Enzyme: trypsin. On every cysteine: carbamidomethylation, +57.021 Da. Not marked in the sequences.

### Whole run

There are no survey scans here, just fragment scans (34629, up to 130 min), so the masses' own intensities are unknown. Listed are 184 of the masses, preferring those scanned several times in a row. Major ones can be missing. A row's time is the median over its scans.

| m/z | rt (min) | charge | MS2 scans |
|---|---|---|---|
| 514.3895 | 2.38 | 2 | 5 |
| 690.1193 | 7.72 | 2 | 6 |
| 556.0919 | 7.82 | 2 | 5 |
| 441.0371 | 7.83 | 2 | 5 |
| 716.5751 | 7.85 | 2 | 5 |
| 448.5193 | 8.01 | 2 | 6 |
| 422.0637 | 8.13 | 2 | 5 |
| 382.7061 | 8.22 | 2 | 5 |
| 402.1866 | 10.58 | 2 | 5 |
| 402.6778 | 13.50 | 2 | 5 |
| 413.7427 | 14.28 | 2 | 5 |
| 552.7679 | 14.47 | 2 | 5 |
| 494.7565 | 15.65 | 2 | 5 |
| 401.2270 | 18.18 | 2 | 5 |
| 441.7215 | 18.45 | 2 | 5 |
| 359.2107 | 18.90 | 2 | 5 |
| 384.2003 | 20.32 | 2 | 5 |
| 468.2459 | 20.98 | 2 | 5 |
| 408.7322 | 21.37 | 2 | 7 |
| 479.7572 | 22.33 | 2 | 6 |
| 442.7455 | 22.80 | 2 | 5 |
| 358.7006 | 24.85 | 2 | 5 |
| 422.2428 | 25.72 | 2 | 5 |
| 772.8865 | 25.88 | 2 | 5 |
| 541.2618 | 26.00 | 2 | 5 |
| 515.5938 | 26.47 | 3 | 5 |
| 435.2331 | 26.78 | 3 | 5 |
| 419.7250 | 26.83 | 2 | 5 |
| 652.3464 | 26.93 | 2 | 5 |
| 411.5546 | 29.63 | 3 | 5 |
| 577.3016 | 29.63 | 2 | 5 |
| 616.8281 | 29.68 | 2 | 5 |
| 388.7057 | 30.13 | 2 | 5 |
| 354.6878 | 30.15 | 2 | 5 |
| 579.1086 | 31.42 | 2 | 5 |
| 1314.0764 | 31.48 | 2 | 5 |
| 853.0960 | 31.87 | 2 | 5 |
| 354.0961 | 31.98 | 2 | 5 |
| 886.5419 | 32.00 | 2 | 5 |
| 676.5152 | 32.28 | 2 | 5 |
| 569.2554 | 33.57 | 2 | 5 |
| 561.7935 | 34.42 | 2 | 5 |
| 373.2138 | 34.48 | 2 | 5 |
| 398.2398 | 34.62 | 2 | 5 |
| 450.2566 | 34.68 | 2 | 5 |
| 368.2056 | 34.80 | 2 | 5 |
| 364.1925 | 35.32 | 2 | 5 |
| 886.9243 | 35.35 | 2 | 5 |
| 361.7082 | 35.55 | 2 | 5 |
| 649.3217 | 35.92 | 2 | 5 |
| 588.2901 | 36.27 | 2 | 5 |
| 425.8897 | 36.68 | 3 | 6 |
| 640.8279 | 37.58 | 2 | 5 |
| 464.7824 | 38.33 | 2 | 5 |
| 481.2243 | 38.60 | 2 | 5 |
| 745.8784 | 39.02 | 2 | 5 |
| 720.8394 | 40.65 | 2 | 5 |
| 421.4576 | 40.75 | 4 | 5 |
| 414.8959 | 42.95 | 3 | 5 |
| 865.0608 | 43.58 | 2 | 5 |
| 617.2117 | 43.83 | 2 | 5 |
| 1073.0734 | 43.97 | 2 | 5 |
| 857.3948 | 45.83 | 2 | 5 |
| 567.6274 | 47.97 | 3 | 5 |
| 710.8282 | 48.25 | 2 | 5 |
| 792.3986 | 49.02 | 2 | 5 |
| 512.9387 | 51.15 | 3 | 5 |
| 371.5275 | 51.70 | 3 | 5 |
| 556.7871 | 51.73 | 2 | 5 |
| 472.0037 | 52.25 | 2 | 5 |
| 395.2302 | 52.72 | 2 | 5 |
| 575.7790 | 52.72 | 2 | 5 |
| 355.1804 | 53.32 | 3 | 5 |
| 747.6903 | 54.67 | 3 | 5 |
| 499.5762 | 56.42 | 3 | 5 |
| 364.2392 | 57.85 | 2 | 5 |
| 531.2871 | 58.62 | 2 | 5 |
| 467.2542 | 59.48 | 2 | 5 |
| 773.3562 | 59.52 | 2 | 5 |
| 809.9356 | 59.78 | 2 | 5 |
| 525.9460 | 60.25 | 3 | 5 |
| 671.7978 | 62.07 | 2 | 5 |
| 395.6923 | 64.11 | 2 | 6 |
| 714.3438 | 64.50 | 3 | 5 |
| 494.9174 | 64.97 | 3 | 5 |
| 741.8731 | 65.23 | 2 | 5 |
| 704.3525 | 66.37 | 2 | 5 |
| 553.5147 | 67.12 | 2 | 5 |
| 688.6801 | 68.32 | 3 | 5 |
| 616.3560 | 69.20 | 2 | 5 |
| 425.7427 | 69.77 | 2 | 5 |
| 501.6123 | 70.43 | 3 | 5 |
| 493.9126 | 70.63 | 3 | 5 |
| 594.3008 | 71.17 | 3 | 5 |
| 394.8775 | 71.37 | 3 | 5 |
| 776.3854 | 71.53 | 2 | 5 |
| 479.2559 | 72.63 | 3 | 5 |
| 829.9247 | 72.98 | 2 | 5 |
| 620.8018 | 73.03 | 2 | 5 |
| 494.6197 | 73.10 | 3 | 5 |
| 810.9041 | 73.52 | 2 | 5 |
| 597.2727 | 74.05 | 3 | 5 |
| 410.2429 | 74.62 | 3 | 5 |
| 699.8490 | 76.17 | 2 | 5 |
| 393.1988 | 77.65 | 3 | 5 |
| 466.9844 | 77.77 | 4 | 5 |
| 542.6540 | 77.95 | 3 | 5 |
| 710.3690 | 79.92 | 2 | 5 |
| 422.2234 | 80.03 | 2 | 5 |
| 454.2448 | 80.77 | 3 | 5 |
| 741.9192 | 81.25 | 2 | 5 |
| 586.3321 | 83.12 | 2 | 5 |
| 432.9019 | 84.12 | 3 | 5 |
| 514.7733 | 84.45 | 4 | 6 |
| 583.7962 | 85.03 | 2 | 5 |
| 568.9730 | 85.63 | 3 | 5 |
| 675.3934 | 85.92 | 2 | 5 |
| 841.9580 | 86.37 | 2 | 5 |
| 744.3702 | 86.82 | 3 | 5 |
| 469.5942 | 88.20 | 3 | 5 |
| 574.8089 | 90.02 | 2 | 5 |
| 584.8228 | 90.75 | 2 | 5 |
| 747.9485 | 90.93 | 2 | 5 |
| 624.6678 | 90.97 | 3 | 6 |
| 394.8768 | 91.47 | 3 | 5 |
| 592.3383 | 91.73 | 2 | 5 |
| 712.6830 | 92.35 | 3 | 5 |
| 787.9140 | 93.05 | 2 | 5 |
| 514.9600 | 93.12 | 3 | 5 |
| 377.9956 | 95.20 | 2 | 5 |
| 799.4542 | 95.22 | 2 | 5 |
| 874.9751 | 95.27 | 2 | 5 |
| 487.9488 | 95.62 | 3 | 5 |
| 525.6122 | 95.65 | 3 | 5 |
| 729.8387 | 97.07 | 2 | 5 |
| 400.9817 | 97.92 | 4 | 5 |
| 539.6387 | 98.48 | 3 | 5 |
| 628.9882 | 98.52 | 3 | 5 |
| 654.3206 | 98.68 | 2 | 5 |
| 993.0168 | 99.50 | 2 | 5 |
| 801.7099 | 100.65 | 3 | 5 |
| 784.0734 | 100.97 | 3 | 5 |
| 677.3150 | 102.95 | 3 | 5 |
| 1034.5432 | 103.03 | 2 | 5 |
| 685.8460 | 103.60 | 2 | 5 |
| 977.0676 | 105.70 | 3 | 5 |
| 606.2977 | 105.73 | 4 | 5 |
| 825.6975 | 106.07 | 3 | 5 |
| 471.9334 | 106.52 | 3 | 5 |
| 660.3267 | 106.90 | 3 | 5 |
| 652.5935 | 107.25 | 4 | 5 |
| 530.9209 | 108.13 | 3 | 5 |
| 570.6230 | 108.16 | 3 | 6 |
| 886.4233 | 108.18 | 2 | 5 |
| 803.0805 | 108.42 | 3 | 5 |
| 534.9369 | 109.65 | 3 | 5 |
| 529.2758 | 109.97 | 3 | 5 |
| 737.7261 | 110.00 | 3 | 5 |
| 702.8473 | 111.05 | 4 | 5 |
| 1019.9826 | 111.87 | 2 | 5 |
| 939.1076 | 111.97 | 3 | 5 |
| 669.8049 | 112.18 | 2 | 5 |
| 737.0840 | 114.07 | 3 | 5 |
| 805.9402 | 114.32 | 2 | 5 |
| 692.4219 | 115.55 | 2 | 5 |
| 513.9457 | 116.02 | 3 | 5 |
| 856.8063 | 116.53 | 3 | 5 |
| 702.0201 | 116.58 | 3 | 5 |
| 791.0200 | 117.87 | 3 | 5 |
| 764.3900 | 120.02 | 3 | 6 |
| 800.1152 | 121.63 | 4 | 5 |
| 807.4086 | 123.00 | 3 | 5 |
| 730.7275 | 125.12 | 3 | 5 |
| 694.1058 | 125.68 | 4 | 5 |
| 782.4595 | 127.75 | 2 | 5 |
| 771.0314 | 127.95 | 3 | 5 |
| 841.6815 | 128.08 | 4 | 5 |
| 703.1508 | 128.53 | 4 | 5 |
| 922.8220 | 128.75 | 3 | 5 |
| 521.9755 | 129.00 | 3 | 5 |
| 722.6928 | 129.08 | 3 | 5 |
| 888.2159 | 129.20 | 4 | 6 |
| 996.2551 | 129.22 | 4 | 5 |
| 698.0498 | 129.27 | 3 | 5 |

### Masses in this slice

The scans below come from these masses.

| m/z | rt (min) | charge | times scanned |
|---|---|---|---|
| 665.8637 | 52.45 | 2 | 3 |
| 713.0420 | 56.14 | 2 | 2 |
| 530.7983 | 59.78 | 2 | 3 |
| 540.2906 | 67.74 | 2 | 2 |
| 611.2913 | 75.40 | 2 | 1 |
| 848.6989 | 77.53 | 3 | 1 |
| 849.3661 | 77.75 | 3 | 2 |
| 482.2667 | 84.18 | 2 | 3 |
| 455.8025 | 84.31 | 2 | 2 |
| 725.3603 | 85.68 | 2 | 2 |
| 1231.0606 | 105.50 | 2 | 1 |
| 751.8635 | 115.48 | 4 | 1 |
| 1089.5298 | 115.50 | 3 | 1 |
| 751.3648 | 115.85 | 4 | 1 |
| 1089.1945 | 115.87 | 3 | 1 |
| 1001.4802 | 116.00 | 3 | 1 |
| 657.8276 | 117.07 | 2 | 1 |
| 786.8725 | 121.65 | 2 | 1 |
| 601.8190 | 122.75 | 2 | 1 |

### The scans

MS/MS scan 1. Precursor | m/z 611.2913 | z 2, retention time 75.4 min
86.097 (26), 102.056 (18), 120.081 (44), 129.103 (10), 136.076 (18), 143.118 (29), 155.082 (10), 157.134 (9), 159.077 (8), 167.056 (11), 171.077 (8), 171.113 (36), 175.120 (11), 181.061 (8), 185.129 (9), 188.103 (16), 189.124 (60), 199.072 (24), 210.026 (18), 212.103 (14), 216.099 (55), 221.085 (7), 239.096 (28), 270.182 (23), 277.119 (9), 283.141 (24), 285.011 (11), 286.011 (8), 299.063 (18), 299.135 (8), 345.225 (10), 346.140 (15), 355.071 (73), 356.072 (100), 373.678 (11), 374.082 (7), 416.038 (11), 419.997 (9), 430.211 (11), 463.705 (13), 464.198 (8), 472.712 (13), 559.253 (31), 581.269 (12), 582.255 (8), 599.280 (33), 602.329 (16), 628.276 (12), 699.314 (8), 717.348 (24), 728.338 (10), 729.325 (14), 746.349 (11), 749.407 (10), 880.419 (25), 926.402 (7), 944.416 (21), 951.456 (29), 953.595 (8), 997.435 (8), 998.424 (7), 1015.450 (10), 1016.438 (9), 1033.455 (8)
ID: NTTPNAFESAVA (90%)
Annotation: {"y2": 189.12, "b2": 216.10, "b6": 599.28, "b7": 746.35, "b10": 1033.46, "y2-18": 171.11, "b2-17": 199.07, "b3-18": 299.14, "b6-18": 581.27, "b6-17": 582.26, "b7-18": 728.34, "b7-17": 729.33, "b9-18": 944.42, "b10-18": 1015.45, "b10-17": 1016.44, "a2": 188.10, "internal-PNA": 283.14, "internal-PNAF": 430.21, "internal-PNAFE": 559.25, "Imm-E": 102.06, "Imm-F": 120.08}

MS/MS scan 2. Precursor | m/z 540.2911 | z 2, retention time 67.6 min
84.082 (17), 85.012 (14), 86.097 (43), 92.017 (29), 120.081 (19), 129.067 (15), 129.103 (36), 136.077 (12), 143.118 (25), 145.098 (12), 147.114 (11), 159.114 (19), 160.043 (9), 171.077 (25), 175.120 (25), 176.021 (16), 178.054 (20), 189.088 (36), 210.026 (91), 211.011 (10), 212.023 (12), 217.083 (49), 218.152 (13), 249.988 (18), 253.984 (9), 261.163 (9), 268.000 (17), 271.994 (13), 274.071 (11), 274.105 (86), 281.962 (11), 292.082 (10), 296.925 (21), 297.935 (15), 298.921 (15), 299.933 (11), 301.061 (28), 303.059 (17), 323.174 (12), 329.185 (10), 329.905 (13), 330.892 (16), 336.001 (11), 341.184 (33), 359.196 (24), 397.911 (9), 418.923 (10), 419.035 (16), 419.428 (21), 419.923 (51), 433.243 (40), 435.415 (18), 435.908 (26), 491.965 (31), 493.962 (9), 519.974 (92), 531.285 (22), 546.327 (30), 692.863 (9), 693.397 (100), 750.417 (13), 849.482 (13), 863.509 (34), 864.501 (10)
ID: TDGIFLSQAK (99%)
Annotation: {"y1": 147.11, "y2": 218.15, "y4": 433.24, "y5": 546.33, "y6": 693.40, "y8": 863.51, "b2": 217.08, "b3": 274.11, "y1-18": 129.10, "y3-17": 329.19, "a2": 189.09, "parent-18^2": 531.29, "Imm-K-17": 84.08, "Imm-L/I": 86.10, "Imm-F": 120.08}

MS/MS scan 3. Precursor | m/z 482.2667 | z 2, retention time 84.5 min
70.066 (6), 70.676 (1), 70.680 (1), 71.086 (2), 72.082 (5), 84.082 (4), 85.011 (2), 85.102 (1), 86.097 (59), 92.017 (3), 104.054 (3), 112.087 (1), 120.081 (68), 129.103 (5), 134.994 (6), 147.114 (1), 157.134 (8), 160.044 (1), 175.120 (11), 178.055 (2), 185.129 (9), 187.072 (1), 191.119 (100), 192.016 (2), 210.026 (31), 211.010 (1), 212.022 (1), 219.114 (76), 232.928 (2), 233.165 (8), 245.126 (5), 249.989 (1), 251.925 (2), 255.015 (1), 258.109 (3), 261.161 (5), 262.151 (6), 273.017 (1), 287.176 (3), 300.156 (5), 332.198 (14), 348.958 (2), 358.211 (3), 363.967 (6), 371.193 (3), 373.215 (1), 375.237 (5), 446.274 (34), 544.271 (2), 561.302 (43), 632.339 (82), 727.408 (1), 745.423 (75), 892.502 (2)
ID: AFLADALSR (99%)
Annotation: {"y1": 175.12, "y2": 262.15, "y3": 375.24, "y4": 446.27, "y5": 561.30, "y6": 632.34, "y7": 745.42, "y7^2": 373.22, "b2": 219.11, "b3": 332.20, "y2-17": 245.13, "y3-17": 358.21, "y5-17": 544.27, "y7-18": 727.41, "a2": 191.12, "internal-LA-28": 157.13, "internal-LA": 185.13, "internal-AD": 187.07, "internal-FL-28": 233.17, "internal-ADA": 258.11, "internal-FL": 261.16, "internal-LAD": 300.16, "internal-LADA": 371.19, "Imm-L/I": 86.10, "Imm-R-17": 112.09, "Imm-F": 120.08}

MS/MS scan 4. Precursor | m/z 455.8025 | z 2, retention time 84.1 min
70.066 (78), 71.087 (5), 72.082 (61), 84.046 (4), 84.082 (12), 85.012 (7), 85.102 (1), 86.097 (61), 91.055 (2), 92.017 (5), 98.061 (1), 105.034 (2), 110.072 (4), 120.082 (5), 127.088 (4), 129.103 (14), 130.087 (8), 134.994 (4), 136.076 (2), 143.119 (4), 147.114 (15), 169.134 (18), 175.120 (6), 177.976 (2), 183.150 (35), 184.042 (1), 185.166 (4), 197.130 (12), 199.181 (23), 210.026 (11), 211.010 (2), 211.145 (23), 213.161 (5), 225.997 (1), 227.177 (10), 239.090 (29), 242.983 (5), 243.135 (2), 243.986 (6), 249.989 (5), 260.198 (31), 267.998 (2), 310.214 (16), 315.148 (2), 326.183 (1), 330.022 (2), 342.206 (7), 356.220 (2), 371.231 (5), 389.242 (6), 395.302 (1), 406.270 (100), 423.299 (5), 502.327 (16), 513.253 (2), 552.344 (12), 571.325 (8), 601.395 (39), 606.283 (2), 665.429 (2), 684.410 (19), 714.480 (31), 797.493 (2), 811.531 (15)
ID: VPLVIELK (99%)
Annotation: {"y1": 147.11, "y2": 260.20, "y3": 389.24, "y4": 502.33, "y5": 601.40, "y6": 714.48, "y7": 811.53, "y7^2": 406.27, "b2": 197.13, "b3": 310.21, "y1-18": 129.10, "y1-17": 130.09, "y3-18": 371.23, "a2": 169.13, "internal-PL-28": 183.15, "internal-LV-28": 185.17, "internal-PL": 211.15, "internal-LV": 213.16, "internal-IE": 243.14, "internal-VIE": 342.21, "internal-IEL": 356.22, "internal-PLVI": 423.30, "internal-PLVIE": 552.34, "internal-PLVIEL": 665.43, "Imm-P": 70.07, "Imm-V": 72.08, "Imm-E-18": 84.05, "Imm-K-17": 84.08, "Imm-L/I": 86.10}

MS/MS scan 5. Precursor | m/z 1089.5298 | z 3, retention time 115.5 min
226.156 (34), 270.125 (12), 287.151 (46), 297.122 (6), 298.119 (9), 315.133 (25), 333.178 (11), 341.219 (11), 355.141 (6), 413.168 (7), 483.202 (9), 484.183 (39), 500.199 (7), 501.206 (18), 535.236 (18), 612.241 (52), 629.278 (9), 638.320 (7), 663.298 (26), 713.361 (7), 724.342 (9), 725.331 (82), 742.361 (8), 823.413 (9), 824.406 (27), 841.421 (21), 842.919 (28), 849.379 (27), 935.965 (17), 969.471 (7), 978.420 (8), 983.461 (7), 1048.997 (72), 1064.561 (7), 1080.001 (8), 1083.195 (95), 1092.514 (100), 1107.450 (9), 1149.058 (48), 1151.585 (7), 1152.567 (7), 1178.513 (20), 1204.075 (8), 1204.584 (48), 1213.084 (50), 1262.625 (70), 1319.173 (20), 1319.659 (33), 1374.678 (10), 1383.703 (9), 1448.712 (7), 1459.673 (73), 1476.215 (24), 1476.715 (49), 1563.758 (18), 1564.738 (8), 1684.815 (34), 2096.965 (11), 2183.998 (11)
ID: QWGEQLVQISPEGEPKPALAEEWGASDDAK with an M+1 precursor (99%)
Annotation: {"y3": 333.18, "y5": 535.24, "y7": 663.30, "y8": 849.38, "y9": 978.42, "y10": 1107.45, "y11": 1178.51, "y14": 1459.67, "y16": 1684.82, "y16^2": 842.92, "y20": 2096.97, "y20^2": 1049.00, "y21": 2184.00, "y21^2": 1092.51, "y22^2": 1149.06, "y23^2": 1213.08, "y24^2": 1262.63, "y25^2": 1319.17, "y28^2": 1476.22, "b4": 501.21, "b5": 629.28, "b6": 742.36, "b7": 841.42, "b8": 969.47, "y23-18^2": 1204.08, "y23-17^2": 1204.58, "y26-17^2": 1374.68, "b2-17": 298.12, "b3-17": 355.14, "b4-18": 483.20, "b4-17": 484.18, "b5-17": 612.24, "b6-18": 724.34, "b6-17": 725.33, "b7-18": 823.41, "b7-17": 824.41, "b9-18": 1064.56, "b10-18": 1151.59, "b10-17": 1152.57, "b14-18": 1563.76, "b14-17": 1564.74, "a2": 287.15, "parent-18^3": 1083.20, "internal-PK": 226.16, "internal-GEQ-18": 297.12, "internal-GEQ": 315.13, "internal-QLV": 341.22, "internal-PEGE": 413.17, "internal-PEGEPK": 638.32, "y28^2 M+1": 1476.72}

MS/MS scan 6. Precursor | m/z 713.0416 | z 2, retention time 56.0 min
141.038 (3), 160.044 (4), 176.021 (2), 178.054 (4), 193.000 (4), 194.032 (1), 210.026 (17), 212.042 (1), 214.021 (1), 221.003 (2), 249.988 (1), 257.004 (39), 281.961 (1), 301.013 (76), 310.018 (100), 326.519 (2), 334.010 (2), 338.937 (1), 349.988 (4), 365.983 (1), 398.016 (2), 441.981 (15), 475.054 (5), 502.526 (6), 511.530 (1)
ID: unknown

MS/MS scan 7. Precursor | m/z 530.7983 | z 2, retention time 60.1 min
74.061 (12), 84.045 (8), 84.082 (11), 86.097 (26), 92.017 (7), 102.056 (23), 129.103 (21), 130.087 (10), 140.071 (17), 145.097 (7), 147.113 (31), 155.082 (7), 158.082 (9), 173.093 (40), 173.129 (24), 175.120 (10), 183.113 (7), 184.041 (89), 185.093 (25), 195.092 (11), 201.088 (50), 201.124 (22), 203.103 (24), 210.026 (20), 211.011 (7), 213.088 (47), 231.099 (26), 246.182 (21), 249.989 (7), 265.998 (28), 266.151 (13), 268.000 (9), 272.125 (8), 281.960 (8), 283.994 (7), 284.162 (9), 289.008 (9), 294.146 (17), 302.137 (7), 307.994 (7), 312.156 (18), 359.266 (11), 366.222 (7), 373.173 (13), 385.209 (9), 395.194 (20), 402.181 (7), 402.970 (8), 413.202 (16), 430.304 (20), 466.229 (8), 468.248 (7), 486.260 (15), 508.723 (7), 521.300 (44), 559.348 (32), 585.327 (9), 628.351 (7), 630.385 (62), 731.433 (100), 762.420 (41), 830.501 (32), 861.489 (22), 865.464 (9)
ID: ETVTAEALVK (99%)
Annotation: {"y1": 147.11, "y2": 246.18, "y3": 359.27, "y4": 430.30, "y5": 559.35, "y6": 630.39, "y7": 731.43, "y7^2": 366.22, "y8": 830.50, "b2": 231.10, "y1-18": 129.10, "y1-17": 130.09, "b2-18": 213.09, "b3-18": 312.16, "b4-18": 413.20, "a1": 102.06, "a2": 203.10, "internal-AEA": 272.13, "internal-TAE": 302.14, "internal-TAEA": 373.17, "internal-AEAL": 385.21, "Imm-T": 74.06, "Imm-E-18": 84.05, "Imm-K-17": 84.08, "Imm-L/I": 86.10}

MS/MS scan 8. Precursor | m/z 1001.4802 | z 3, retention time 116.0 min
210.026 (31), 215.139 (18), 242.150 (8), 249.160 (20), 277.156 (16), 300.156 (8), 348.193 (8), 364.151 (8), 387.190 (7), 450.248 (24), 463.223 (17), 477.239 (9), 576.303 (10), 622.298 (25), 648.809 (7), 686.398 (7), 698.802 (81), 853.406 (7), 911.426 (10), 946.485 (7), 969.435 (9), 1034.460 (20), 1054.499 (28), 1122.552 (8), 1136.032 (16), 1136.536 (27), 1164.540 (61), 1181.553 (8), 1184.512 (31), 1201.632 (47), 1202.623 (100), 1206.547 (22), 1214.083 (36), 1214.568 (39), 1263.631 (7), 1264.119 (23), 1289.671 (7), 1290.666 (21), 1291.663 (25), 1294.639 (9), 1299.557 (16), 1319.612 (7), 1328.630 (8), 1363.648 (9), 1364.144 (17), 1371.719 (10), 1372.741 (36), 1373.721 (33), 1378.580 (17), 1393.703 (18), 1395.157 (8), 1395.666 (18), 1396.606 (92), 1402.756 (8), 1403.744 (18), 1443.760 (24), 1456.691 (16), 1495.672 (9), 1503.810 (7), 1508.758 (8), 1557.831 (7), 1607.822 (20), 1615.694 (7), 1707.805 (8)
ID: IYAEVVGYGLTGDAHHITAPAEDGDGAFR (99%)
Annotation: {"y4": 450.25, "y6": 622.30, "y10": 1034.46, "y12": 1206.55, "y14": 1456.69, "y19^2": 969.44, "y21^2": 1054.50, "y22^2": 1136.03, "y23^2": 1164.54, "y24^2": 1214.08, "y27^2": 1363.65, "b2": 277.16, "b3": 348.19, "b4": 477.24, "b5": 576.30, "a2": 249.16, "internal-AEV": 300.16, "internal-YAE": 364.15, "internal-LTGD": 387.19, "internal-YAEV": 463.22, "y22^2 M+1": 1136.54, "y27^2 M+1": 1364.14}
Apparently also in the isolation window: GIAAGEVITEIAQESVSTPK (2+, m/z 1000.53): b3 242.15, y9 946.49, y12 1289.67, y13 1402.76

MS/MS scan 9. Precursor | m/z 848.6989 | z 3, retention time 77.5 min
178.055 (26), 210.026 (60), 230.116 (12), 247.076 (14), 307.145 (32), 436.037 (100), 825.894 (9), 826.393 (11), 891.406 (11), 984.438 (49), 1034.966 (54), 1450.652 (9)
ID: MDTQTGEMSICEERDNQLVCK (90%)
Annotation: {"y2": 307.15, "y11": 1450.65, "y13^2": 825.89, "y14^2": 891.41, "y16^2": 984.44, "y17^2": 1034.97, "b2": 247.08, "internal-TQ": 230.12, "y13^2 M+1": 826.39}

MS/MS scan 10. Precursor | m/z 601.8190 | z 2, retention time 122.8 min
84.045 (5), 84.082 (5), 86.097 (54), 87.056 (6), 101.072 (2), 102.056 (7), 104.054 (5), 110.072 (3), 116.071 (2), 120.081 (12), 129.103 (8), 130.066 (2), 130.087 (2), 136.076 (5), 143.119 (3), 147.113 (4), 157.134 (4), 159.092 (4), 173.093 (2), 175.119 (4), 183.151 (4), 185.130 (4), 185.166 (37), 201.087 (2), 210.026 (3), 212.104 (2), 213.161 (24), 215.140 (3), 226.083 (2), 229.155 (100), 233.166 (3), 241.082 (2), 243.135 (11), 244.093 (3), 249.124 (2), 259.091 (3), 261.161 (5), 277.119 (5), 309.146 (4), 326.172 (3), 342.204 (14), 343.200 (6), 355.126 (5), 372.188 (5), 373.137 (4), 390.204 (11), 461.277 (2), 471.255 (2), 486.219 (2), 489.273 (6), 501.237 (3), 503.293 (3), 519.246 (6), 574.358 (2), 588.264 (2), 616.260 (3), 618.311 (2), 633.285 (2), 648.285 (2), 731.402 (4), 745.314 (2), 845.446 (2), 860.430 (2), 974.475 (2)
ID: VLEFLEENPL (99%)
Annotation: {"y2": 229.16, "y3": 343.20, "b2": 213.16, "b3": 342.20, "b4": 489.27, "b6": 731.40, "b8": 974.48, "y3-17": 326.17, "a2": 185.17, "a4": 461.28, "internal-NP": 212.10, "internal-LE-28": 215.14, "internal-EN-18": 226.08, "internal-FL-28": 233.17, "internal-LE": 243.14, "internal-EN": 244.09, "internal-EF-28": 249.12, "internal-FL": 261.16, "internal-EF": 277.12, "internal-EEN-18": 355.13, "internal-EEN": 373.14, "internal-LEF": 390.20, "internal-LEEN": 486.22, "internal-EFLE": 519.25, "Imm-E-18": 84.05, "Imm-L/I": 86.10, "Imm-N": 87.06, "Imm-E": 102.06, "Imm-F": 120.08}

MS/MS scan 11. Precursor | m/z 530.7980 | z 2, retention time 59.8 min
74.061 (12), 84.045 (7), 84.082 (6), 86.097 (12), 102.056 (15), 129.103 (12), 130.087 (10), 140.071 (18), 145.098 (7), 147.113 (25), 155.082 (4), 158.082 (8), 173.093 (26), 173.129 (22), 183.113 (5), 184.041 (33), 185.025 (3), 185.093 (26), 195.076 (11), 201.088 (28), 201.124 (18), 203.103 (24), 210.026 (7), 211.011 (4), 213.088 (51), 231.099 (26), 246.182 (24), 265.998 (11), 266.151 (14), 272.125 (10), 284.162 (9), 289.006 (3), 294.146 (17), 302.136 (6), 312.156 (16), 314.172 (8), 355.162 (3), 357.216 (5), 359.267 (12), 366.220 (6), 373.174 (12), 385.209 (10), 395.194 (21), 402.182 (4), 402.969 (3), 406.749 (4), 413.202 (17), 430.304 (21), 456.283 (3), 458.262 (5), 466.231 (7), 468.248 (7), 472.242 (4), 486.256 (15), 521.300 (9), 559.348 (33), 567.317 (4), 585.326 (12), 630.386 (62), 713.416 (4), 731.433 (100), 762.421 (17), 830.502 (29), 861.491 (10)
The same precursor as scan 7 and at about the same time. The peaks in common include that scan's y2, y3, y4, y5, y6, y7, y7^2 and y8.
ID: ETVTAEALVK (99%)
Annotation: {"y1": 147.11, "y2": 246.18, "y3": 359.27, "y4": 430.30, "y5": 559.35, "y6": 630.39, "y7": 731.43, "y7^2": 366.22, "y8": 830.50, "b2": 231.10, "y1-18": 129.10, "y1-17": 130.09, "y7-18": 713.42, "y7-18^2": 357.22, "y8-18^2": 406.75, "b2-18": 213.09, "b3-18": 312.16, "b4-18": 413.20, "a1": 102.06, "a2": 203.10, "internal-TA-28": 145.10, "internal-TA-18": 155.08, "internal-TA": 173.09, "internal-TV-28": 173.13, "internal-TV-18": 183.11, "internal-AE": 201.09, "internal-TV": 201.12, "internal-AEA": 272.13, "internal-TAE": 302.14, "internal-EAL": 314.17, "internal-TAEA": 373.17, "internal-AEAL": 385.21, "Imm-T": 74.06, "Imm-E-18": 84.05, "Imm-K-17": 84.08, "Imm-L/I": 86.10}

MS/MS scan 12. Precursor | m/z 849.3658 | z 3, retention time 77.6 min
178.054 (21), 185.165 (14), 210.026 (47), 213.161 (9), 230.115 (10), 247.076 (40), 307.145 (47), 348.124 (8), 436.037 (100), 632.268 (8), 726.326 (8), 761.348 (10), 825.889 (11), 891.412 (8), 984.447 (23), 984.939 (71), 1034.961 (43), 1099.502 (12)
ID: MDTQTGEMSICEERDNQLVCK with an M+2 precursor (85%); alternatively MDTQ[Deamidated]TGEMSICEERDNQLVCK with an M+1 precursor (5%)
The extra dalton could be deamidation or an isotope peak.
Annotation, assuming the first: {"y2": 307.15, "y13^2": 825.89, "y14^2": 891.41, "y16^2": 984.45, "y17^2": 1034.96, "b2": 247.08, "b3": 348.12}

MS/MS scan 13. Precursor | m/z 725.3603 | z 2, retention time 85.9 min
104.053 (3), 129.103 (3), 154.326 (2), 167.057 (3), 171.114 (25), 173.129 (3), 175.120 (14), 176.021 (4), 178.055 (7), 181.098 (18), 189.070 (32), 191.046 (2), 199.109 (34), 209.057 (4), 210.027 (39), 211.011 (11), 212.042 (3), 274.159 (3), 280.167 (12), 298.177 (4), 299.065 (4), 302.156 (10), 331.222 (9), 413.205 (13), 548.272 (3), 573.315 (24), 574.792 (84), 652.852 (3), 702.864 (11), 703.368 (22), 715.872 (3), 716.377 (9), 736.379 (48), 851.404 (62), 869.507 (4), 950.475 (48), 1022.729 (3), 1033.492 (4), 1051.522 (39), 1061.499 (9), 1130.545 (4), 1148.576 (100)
ID: MGIPTVDYGNNIR (99%)
Annotation: {"y1": 175.12, "y5": 573.32, "y6": 736.38, "y7": 851.40, "y8": 950.48, "y9": 1051.52, "y10": 1148.58, "y10^2": 574.79, "b2": 189.07, "b3": 302.16, "a3": 274.16, "internal-GI": 171.11, "internal-PT-18": 181.10, "internal-PT": 199.11, "internal-PTV-18": 280.17, "internal-PTV": 298.18, "internal-PTVD": 413.21, "Imm-M": 104.05}

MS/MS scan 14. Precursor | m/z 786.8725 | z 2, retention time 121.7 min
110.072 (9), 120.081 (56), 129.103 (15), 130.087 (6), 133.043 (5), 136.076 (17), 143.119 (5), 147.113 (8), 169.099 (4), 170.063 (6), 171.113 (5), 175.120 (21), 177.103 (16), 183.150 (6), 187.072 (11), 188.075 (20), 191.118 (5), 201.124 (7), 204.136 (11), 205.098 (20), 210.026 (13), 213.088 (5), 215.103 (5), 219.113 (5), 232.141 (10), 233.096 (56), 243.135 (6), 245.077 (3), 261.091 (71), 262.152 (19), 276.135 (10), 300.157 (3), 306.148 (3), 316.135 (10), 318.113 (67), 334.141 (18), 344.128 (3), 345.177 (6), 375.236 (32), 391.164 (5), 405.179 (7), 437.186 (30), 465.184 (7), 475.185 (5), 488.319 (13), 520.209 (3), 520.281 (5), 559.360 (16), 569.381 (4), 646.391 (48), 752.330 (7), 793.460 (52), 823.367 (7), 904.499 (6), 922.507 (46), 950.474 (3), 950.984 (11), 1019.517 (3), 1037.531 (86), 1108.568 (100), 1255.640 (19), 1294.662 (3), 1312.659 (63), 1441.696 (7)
ID: MEGFADEFSAILSR (99%)
Annotation: {"y1": 175.12, "y2": 262.15, "y3": 375.24, "y4": 488.32, "y5": 559.36, "y6": 646.39, "y7": 793.46, "y8": 922.51, "y9": 1037.53, "y10": 1108.57, "y11": 1255.64, "y12": 1312.66, "y13": 1441.70, "b2": 261.09, "b3": 318.11, "b4": 465.18, "y8-18": 904.50, "y9-18": 1019.52, "a2": 233.10, "a4": 437.19, "internal-GF-28": 177.10, "internal-EG": 187.07, "internal-FA-28": 191.12, "internal-LS": 201.12, "internal-GF": 205.10, "internal-FA": 219.11, "internal-DE": 245.08, "internal-GFA": 276.14, "internal-FSA": 306.15, "internal-EGF": 334.14, "internal-GFAD": 391.16, "internal-EGFA": 405.18, "Imm-F": 120.08}

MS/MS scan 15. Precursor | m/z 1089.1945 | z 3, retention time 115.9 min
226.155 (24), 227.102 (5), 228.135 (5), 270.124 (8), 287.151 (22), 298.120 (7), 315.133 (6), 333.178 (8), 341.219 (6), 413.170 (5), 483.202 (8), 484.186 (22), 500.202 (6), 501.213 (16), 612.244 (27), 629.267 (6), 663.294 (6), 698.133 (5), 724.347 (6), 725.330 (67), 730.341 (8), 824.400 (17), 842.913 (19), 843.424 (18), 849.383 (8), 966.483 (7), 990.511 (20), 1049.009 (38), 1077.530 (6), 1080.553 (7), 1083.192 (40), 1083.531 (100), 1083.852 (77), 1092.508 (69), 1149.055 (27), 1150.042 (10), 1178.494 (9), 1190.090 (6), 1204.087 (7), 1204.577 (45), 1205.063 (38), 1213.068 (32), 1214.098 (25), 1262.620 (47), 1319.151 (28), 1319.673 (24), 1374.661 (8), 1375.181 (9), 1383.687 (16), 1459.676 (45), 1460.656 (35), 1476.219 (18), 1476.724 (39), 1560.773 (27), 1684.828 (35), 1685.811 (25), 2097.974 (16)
ID: QWGEQLVQISPEGEPKPALAEEWGASDDAK (90%)
Annotation: {"y3": 333.18, "y7": 663.29, "y8": 849.38, "y11": 1178.49, "y14": 1459.68, "y14^2": 730.34, "y16": 1684.83, "y16^2": 842.91, "y20^2": 1049.01, "y21^2": 1092.51, "y22^2": 1149.06, "y23^2": 1213.07, "y24^2": 1262.62, "y25^2": 1319.15, "y28^2": 1476.22, "b4": 501.21, "b5": 629.27, "y23-18^2": 1204.09, "y23-17^2": 1204.58, "y26-17^2": 1374.66, "y29-17^2": 1560.77, "b2-17": 298.12, "b4-18": 483.20, "b4-17": 484.19, "b5-17": 612.24, "b6-18": 724.35, "b6-17": 725.33, "b7-17": 824.40, "a2": 287.15, "parent-18^3": 1083.19, "parent-17^3": 1083.53, "internal-PK": 226.16, "internal-PE": 227.10, "internal-VQ": 228.14, "internal-GEQ": 315.13, "internal-QLV": 341.22, "internal-PEGE": 413.17, "y28^2 M+1": 1476.72}

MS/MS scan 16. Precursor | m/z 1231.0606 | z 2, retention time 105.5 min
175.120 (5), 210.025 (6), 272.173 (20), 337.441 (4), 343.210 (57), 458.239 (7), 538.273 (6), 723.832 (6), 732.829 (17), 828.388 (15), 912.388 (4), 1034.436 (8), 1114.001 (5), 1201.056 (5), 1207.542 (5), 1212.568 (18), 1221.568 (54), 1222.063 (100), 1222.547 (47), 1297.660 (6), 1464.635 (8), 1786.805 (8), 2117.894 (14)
ID: unknown

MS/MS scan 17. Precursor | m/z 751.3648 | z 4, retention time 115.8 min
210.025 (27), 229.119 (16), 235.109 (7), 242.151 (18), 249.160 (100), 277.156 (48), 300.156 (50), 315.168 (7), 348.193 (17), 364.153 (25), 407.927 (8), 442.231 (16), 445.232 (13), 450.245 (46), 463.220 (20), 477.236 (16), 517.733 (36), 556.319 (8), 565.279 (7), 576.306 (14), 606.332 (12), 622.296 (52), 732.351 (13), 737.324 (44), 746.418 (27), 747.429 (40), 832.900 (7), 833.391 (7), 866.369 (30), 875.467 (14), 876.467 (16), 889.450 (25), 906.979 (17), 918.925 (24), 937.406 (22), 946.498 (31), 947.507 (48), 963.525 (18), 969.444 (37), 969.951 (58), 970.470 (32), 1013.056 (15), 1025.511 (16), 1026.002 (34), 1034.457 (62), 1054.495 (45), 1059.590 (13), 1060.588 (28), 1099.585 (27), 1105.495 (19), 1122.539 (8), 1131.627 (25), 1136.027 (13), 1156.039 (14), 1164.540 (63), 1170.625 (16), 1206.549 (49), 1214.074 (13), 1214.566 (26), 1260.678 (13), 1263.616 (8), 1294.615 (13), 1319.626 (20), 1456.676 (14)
Same neutral mass as scan 8, in a different charge state and at about the same time. Shared peaks include scan 8's y10, y12, y14, y19^2, y21^2, y22^2, y23^2 and y24^2.
ID: IYAEVVGYGLTGDAHHITAPAEDGDGAFR (99%)
Annotation: {"y4": 450.25, "y5": 565.28, "y6": 622.30, "y7": 737.32, "y8": 866.37, "y9": 937.41, "y10": 1034.46, "y10^2": 517.73, "y11": 1105.50, "y12": 1206.55, "y13": 1319.63, "y14": 1456.68, "y16^2": 832.90, "y18^2": 918.93, "y19^2": 969.44, "y21^2": 1054.50, "y22^2": 1136.03, "y23^2": 1164.54, "y24^2": 1214.07, "y25^2": 1263.62, "b2": 277.16, "b3": 348.19, "b4": 477.24, "b5": 576.31, "y23-17^2": 1156.04, "a2": 249.16, "internal-EV": 229.12, "internal-YA": 235.11, "internal-AEV": 300.16, "internal-YAE": 364.15, "internal-YAEV": 463.22, "y19^2 M+1": 969.95, "y24^2 M+1": 1214.57}

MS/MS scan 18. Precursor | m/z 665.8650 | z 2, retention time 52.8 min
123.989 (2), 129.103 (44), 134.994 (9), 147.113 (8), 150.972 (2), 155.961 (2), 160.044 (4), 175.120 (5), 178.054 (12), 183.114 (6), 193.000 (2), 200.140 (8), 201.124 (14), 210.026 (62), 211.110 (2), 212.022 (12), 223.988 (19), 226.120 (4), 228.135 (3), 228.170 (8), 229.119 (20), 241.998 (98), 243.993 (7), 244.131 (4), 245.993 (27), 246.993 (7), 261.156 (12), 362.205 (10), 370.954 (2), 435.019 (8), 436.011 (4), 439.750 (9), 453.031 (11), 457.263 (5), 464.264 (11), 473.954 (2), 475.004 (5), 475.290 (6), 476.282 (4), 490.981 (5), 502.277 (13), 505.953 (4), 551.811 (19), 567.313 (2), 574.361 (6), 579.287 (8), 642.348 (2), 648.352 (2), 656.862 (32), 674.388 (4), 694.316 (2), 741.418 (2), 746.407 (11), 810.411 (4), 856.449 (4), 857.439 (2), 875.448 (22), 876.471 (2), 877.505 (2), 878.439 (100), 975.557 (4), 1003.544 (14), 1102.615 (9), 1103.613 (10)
ID: EVVKEGDVLTNK (99%)
Annotation: {"y1": 147.11, "y2": 261.16, "y3": 362.21, "y4": 475.29, "y5": 574.36, "y7": 746.41, "y8": 875.45, "y9": 1003.54, "y9^2": 502.28, "y10": 1102.62, "y10^2": 551.81, "b2": 229.12, "b6": 642.35, "b8": 856.45, "y1-18": 129.10, "y2-17": 244.13, "y8-18": 857.44, "b2-18": 211.11, "b5-18": 567.31, "a2": 201.12, "parent-18^2": 656.86, "y10 M+1": 1103.61}

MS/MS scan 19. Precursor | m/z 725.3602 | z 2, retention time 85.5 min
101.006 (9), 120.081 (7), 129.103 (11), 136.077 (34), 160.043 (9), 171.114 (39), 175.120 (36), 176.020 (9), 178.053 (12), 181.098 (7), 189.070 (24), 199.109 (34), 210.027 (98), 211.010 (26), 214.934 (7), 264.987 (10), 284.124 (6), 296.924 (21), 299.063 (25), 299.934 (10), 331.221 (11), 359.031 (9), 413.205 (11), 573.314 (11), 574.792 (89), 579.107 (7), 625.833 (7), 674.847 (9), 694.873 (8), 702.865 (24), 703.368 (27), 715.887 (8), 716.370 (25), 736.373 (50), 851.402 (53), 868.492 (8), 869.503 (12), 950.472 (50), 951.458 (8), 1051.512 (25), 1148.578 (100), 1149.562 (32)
Same precursor as scan 13 and at about the same time. Recurring here: that scan's y1, y5, y6, y7, y8, y9, y10 and y10^2.
ID: MGIPTVDYGNNIR (99%)
Annotation: {"y1": 175.12, "y5": 573.31, "y6": 736.37, "y7": 851.40, "y8": 950.47, "y9": 1051.51, "y10": 1148.58, "y10^2": 574.79, "b2": 189.07, "internal-GI": 171.11, "internal-PT-18": 181.10, "internal-PT": 199.11, "internal-PTVD": 413.21, "Imm-Y": 136.08}

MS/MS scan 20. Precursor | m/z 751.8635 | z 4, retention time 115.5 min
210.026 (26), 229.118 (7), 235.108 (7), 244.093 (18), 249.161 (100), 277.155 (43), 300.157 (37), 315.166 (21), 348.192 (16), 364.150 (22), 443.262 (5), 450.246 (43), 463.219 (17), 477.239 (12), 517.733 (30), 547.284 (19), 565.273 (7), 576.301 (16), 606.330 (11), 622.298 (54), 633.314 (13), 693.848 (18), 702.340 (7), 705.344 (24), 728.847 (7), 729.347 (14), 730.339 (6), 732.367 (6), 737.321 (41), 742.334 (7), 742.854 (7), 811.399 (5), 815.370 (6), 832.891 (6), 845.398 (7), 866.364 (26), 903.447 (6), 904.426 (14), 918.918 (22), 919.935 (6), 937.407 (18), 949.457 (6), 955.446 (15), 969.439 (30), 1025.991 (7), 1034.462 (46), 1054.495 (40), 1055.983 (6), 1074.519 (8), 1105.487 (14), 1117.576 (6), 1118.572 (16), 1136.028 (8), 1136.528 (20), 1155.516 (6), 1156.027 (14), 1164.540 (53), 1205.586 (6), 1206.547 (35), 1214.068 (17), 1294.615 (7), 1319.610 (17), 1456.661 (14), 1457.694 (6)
ID: IYAEVVGYGLTGDAHHITAPAEDGDGAFR with an M+2 precursor (99%)
Annotation: {"y4": 450.25, "y5": 565.27, "y6": 622.30, "y7": 737.32, "y8": 866.36, "y9": 937.41, "y10": 1034.46, "y10^2": 517.73, "y11": 1105.49, "y12": 1206.55, "y13": 1319.61, "y14": 1456.66, "y14^2": 728.85, "y16^2": 832.89, "y18^2": 918.92, "y19^2": 969.44, "y20^2": 1025.99, "y21^2": 1054.50, "y22^2": 1136.03, "y23^2": 1164.54, "y24^2": 1214.07, "b2": 277.16, "b3": 348.19, "b4": 477.24, "b5": 576.30, "b18^3": 633.31, "y23-18^2": 1155.52, "y23-17^2": 1156.03, "a2": 249.16, "internal-EV": 229.12, "internal-YA": 235.11, "internal-GDA": 244.09, "internal-AEV": 300.16, "internal-YAE": 364.15, "internal-YAEV": 463.22, "y14^2 M+1": 729.35, "y22^2 M+1": 1136.53}

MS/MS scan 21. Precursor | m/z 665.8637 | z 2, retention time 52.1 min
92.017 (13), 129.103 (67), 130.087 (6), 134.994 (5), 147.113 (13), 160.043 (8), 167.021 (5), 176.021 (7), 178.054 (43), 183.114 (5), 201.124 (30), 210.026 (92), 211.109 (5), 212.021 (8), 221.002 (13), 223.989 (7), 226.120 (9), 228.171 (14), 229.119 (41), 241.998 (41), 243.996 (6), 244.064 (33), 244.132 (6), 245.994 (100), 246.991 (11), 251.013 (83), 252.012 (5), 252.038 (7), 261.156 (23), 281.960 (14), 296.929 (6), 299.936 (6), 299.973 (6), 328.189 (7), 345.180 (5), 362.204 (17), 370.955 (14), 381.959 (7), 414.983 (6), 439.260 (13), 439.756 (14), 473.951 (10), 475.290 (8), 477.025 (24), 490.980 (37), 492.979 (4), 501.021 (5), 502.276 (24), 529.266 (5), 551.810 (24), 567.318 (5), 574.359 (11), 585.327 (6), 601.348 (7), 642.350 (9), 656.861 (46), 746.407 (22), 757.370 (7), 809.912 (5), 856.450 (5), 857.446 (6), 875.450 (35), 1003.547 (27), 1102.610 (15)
The same precursor as scan 18. Recurring here: that scan's y4, y5, y7, y8, y9, y9^2, y10 and y10^2.
ID: EVVKEGDVLTNK (99%)
Annotation: {"y1": 147.11, "y2": 261.16, "y3": 362.20, "y4": 475.29, "y5": 574.36, "y7": 746.41, "y8": 875.45, "y9": 1003.55, "y9^2": 502.28, "y10": 1102.61, "y10^2": 551.81, "y11^2": 601.35, "b2": 229.12, "b3": 328.19, "b5": 585.33, "b6": 642.35, "b7": 757.37, "b8": 856.45, "y1-18": 129.10, "y1-17": 130.09, "y2-17": 244.13, "y3-17": 345.18, "y8-18": 857.45, "b2-18": 211.11, "b4-17": 439.26, "b5-18": 567.32, "a2": 201.12, "parent-18^2": 656.86}

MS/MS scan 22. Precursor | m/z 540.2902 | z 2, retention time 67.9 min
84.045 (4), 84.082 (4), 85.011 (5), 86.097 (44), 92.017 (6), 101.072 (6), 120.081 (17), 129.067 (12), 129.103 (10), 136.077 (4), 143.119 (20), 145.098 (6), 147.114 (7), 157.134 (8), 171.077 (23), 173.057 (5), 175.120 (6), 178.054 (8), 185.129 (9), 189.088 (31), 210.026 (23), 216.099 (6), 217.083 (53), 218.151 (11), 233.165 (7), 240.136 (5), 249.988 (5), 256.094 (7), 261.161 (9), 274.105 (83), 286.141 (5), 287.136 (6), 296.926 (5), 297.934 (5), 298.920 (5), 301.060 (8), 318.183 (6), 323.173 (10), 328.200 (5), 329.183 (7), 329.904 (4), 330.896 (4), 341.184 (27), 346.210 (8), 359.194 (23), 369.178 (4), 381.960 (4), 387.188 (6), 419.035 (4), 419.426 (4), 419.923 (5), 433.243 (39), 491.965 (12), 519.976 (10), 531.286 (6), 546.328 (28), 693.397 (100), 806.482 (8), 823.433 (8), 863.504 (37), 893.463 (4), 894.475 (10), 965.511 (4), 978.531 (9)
Same precursor as scan 2 and at about the same time. The peaks in common include scan 2's b2, b3, y1, y2, y4, y5, y6 and y8.
ID: TDGIFLSQAK (99%)
Annotation: {"y1": 147.11, "y2": 218.15, "y3": 346.21, "y4": 433.24, "y5": 546.33, "y6": 693.40, "y7": 806.48, "y8": 863.50, "y9": 978.53, "b2": 217.08, "b3": 274.11, "b4": 387.19, "y1-18": 129.10, "y3-18": 328.20, "y3-17": 329.18, "b3-18": 256.09, "b4-18": 369.18, "a2": 189.09, "a4": 359.19, "parent-18^2": 531.29, "internal-DG": 173.06, "internal-SQ": 216.10, "internal-IF-28": 233.17, "internal-IF": 261.16, "internal-DGI": 286.14, "internal-SQA": 287.14, "internal-GIF": 318.18, "Imm-Q-17": 84.05, "Imm-K-17": 84.08, "Imm-L/I": 86.10, "Imm-Q": 101.07, "Imm-F": 120.08}

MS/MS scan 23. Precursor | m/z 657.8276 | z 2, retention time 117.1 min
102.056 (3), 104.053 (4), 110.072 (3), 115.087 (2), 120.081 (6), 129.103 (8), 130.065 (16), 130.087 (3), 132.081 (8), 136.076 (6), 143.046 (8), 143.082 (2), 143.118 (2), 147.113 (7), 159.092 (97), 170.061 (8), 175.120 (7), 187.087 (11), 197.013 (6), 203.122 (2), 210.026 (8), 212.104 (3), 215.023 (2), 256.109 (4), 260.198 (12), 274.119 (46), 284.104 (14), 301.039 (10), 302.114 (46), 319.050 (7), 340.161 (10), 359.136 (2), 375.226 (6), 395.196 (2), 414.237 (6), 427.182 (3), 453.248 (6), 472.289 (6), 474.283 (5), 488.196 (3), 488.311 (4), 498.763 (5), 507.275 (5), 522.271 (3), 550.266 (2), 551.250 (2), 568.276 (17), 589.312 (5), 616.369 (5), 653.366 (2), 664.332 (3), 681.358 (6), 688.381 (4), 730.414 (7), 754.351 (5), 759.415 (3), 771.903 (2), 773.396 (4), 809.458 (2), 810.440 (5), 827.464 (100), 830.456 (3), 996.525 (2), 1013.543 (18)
ID: DWWPNQLDLK (99%)
Annotation: {"y1": 147.11, "y2": 260.20, "y3": 375.23, "y4": 488.31, "y5": 616.37, "y6": 730.41, "y7": 827.46, "y7^2": 414.24, "y8": 1013.54, "y8^2": 507.28, "b2": 302.11, "b3": 488.20, "y1-18": 129.10, "y1-17": 130.09, "y7-18": 809.46, "y7-17": 810.44, "y8-17": 996.53, "y8-17^2": 498.76, "b2-18": 284.10, "a2": 274.12, "internal-PN": 212.10, "internal-PNQ": 340.16, "internal-PNQL": 453.25, "internal-PNQLD": 568.28, "internal-PNQLDL": 681.36, "Imm-W": 159.09}

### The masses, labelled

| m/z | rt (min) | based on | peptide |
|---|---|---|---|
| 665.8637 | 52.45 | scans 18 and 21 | EVVKEGDVLTNK |
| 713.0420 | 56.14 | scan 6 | unlabelled |
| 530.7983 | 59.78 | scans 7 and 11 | ETVTAEALVK |
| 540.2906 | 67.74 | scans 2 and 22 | TDGIFLSQAK |
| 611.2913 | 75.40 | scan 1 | NTTPNAFESAVA |
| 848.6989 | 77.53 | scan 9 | MDTQTGEMSICEERDNQLVCK |
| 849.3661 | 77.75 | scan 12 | MDTQTGEMSICEERDNQLVCK with an M+2 precursor |
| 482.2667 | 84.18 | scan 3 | AFLADALSR |
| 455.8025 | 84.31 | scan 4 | VPLVIELK |
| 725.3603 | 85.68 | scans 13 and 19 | MGIPTVDYGNNIR |
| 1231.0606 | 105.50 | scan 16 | unlabelled |
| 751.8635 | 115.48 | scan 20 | IYAEVVGYGLTGDAHHITAPAEDGDGAFR with an M+2 precursor |
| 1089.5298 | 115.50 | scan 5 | QWGEQLVQISPEGEPKPALAEEWGASDDAK with an M+1 precursor |
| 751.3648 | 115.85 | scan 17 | IYAEVVGYGLTGDAHHITAPAEDGDGAFR |
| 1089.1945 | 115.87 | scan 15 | QWGEQLVQISPEGEPKPALAEEWGASDDAK |
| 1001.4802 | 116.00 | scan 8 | IYAEVVGYGLTGDAHHITAPAEDGDGAFR |
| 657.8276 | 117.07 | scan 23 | DWWPNQLDLK |
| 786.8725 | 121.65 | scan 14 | MEGFADEFSAILSR |
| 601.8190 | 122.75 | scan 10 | VLEFLEENPL |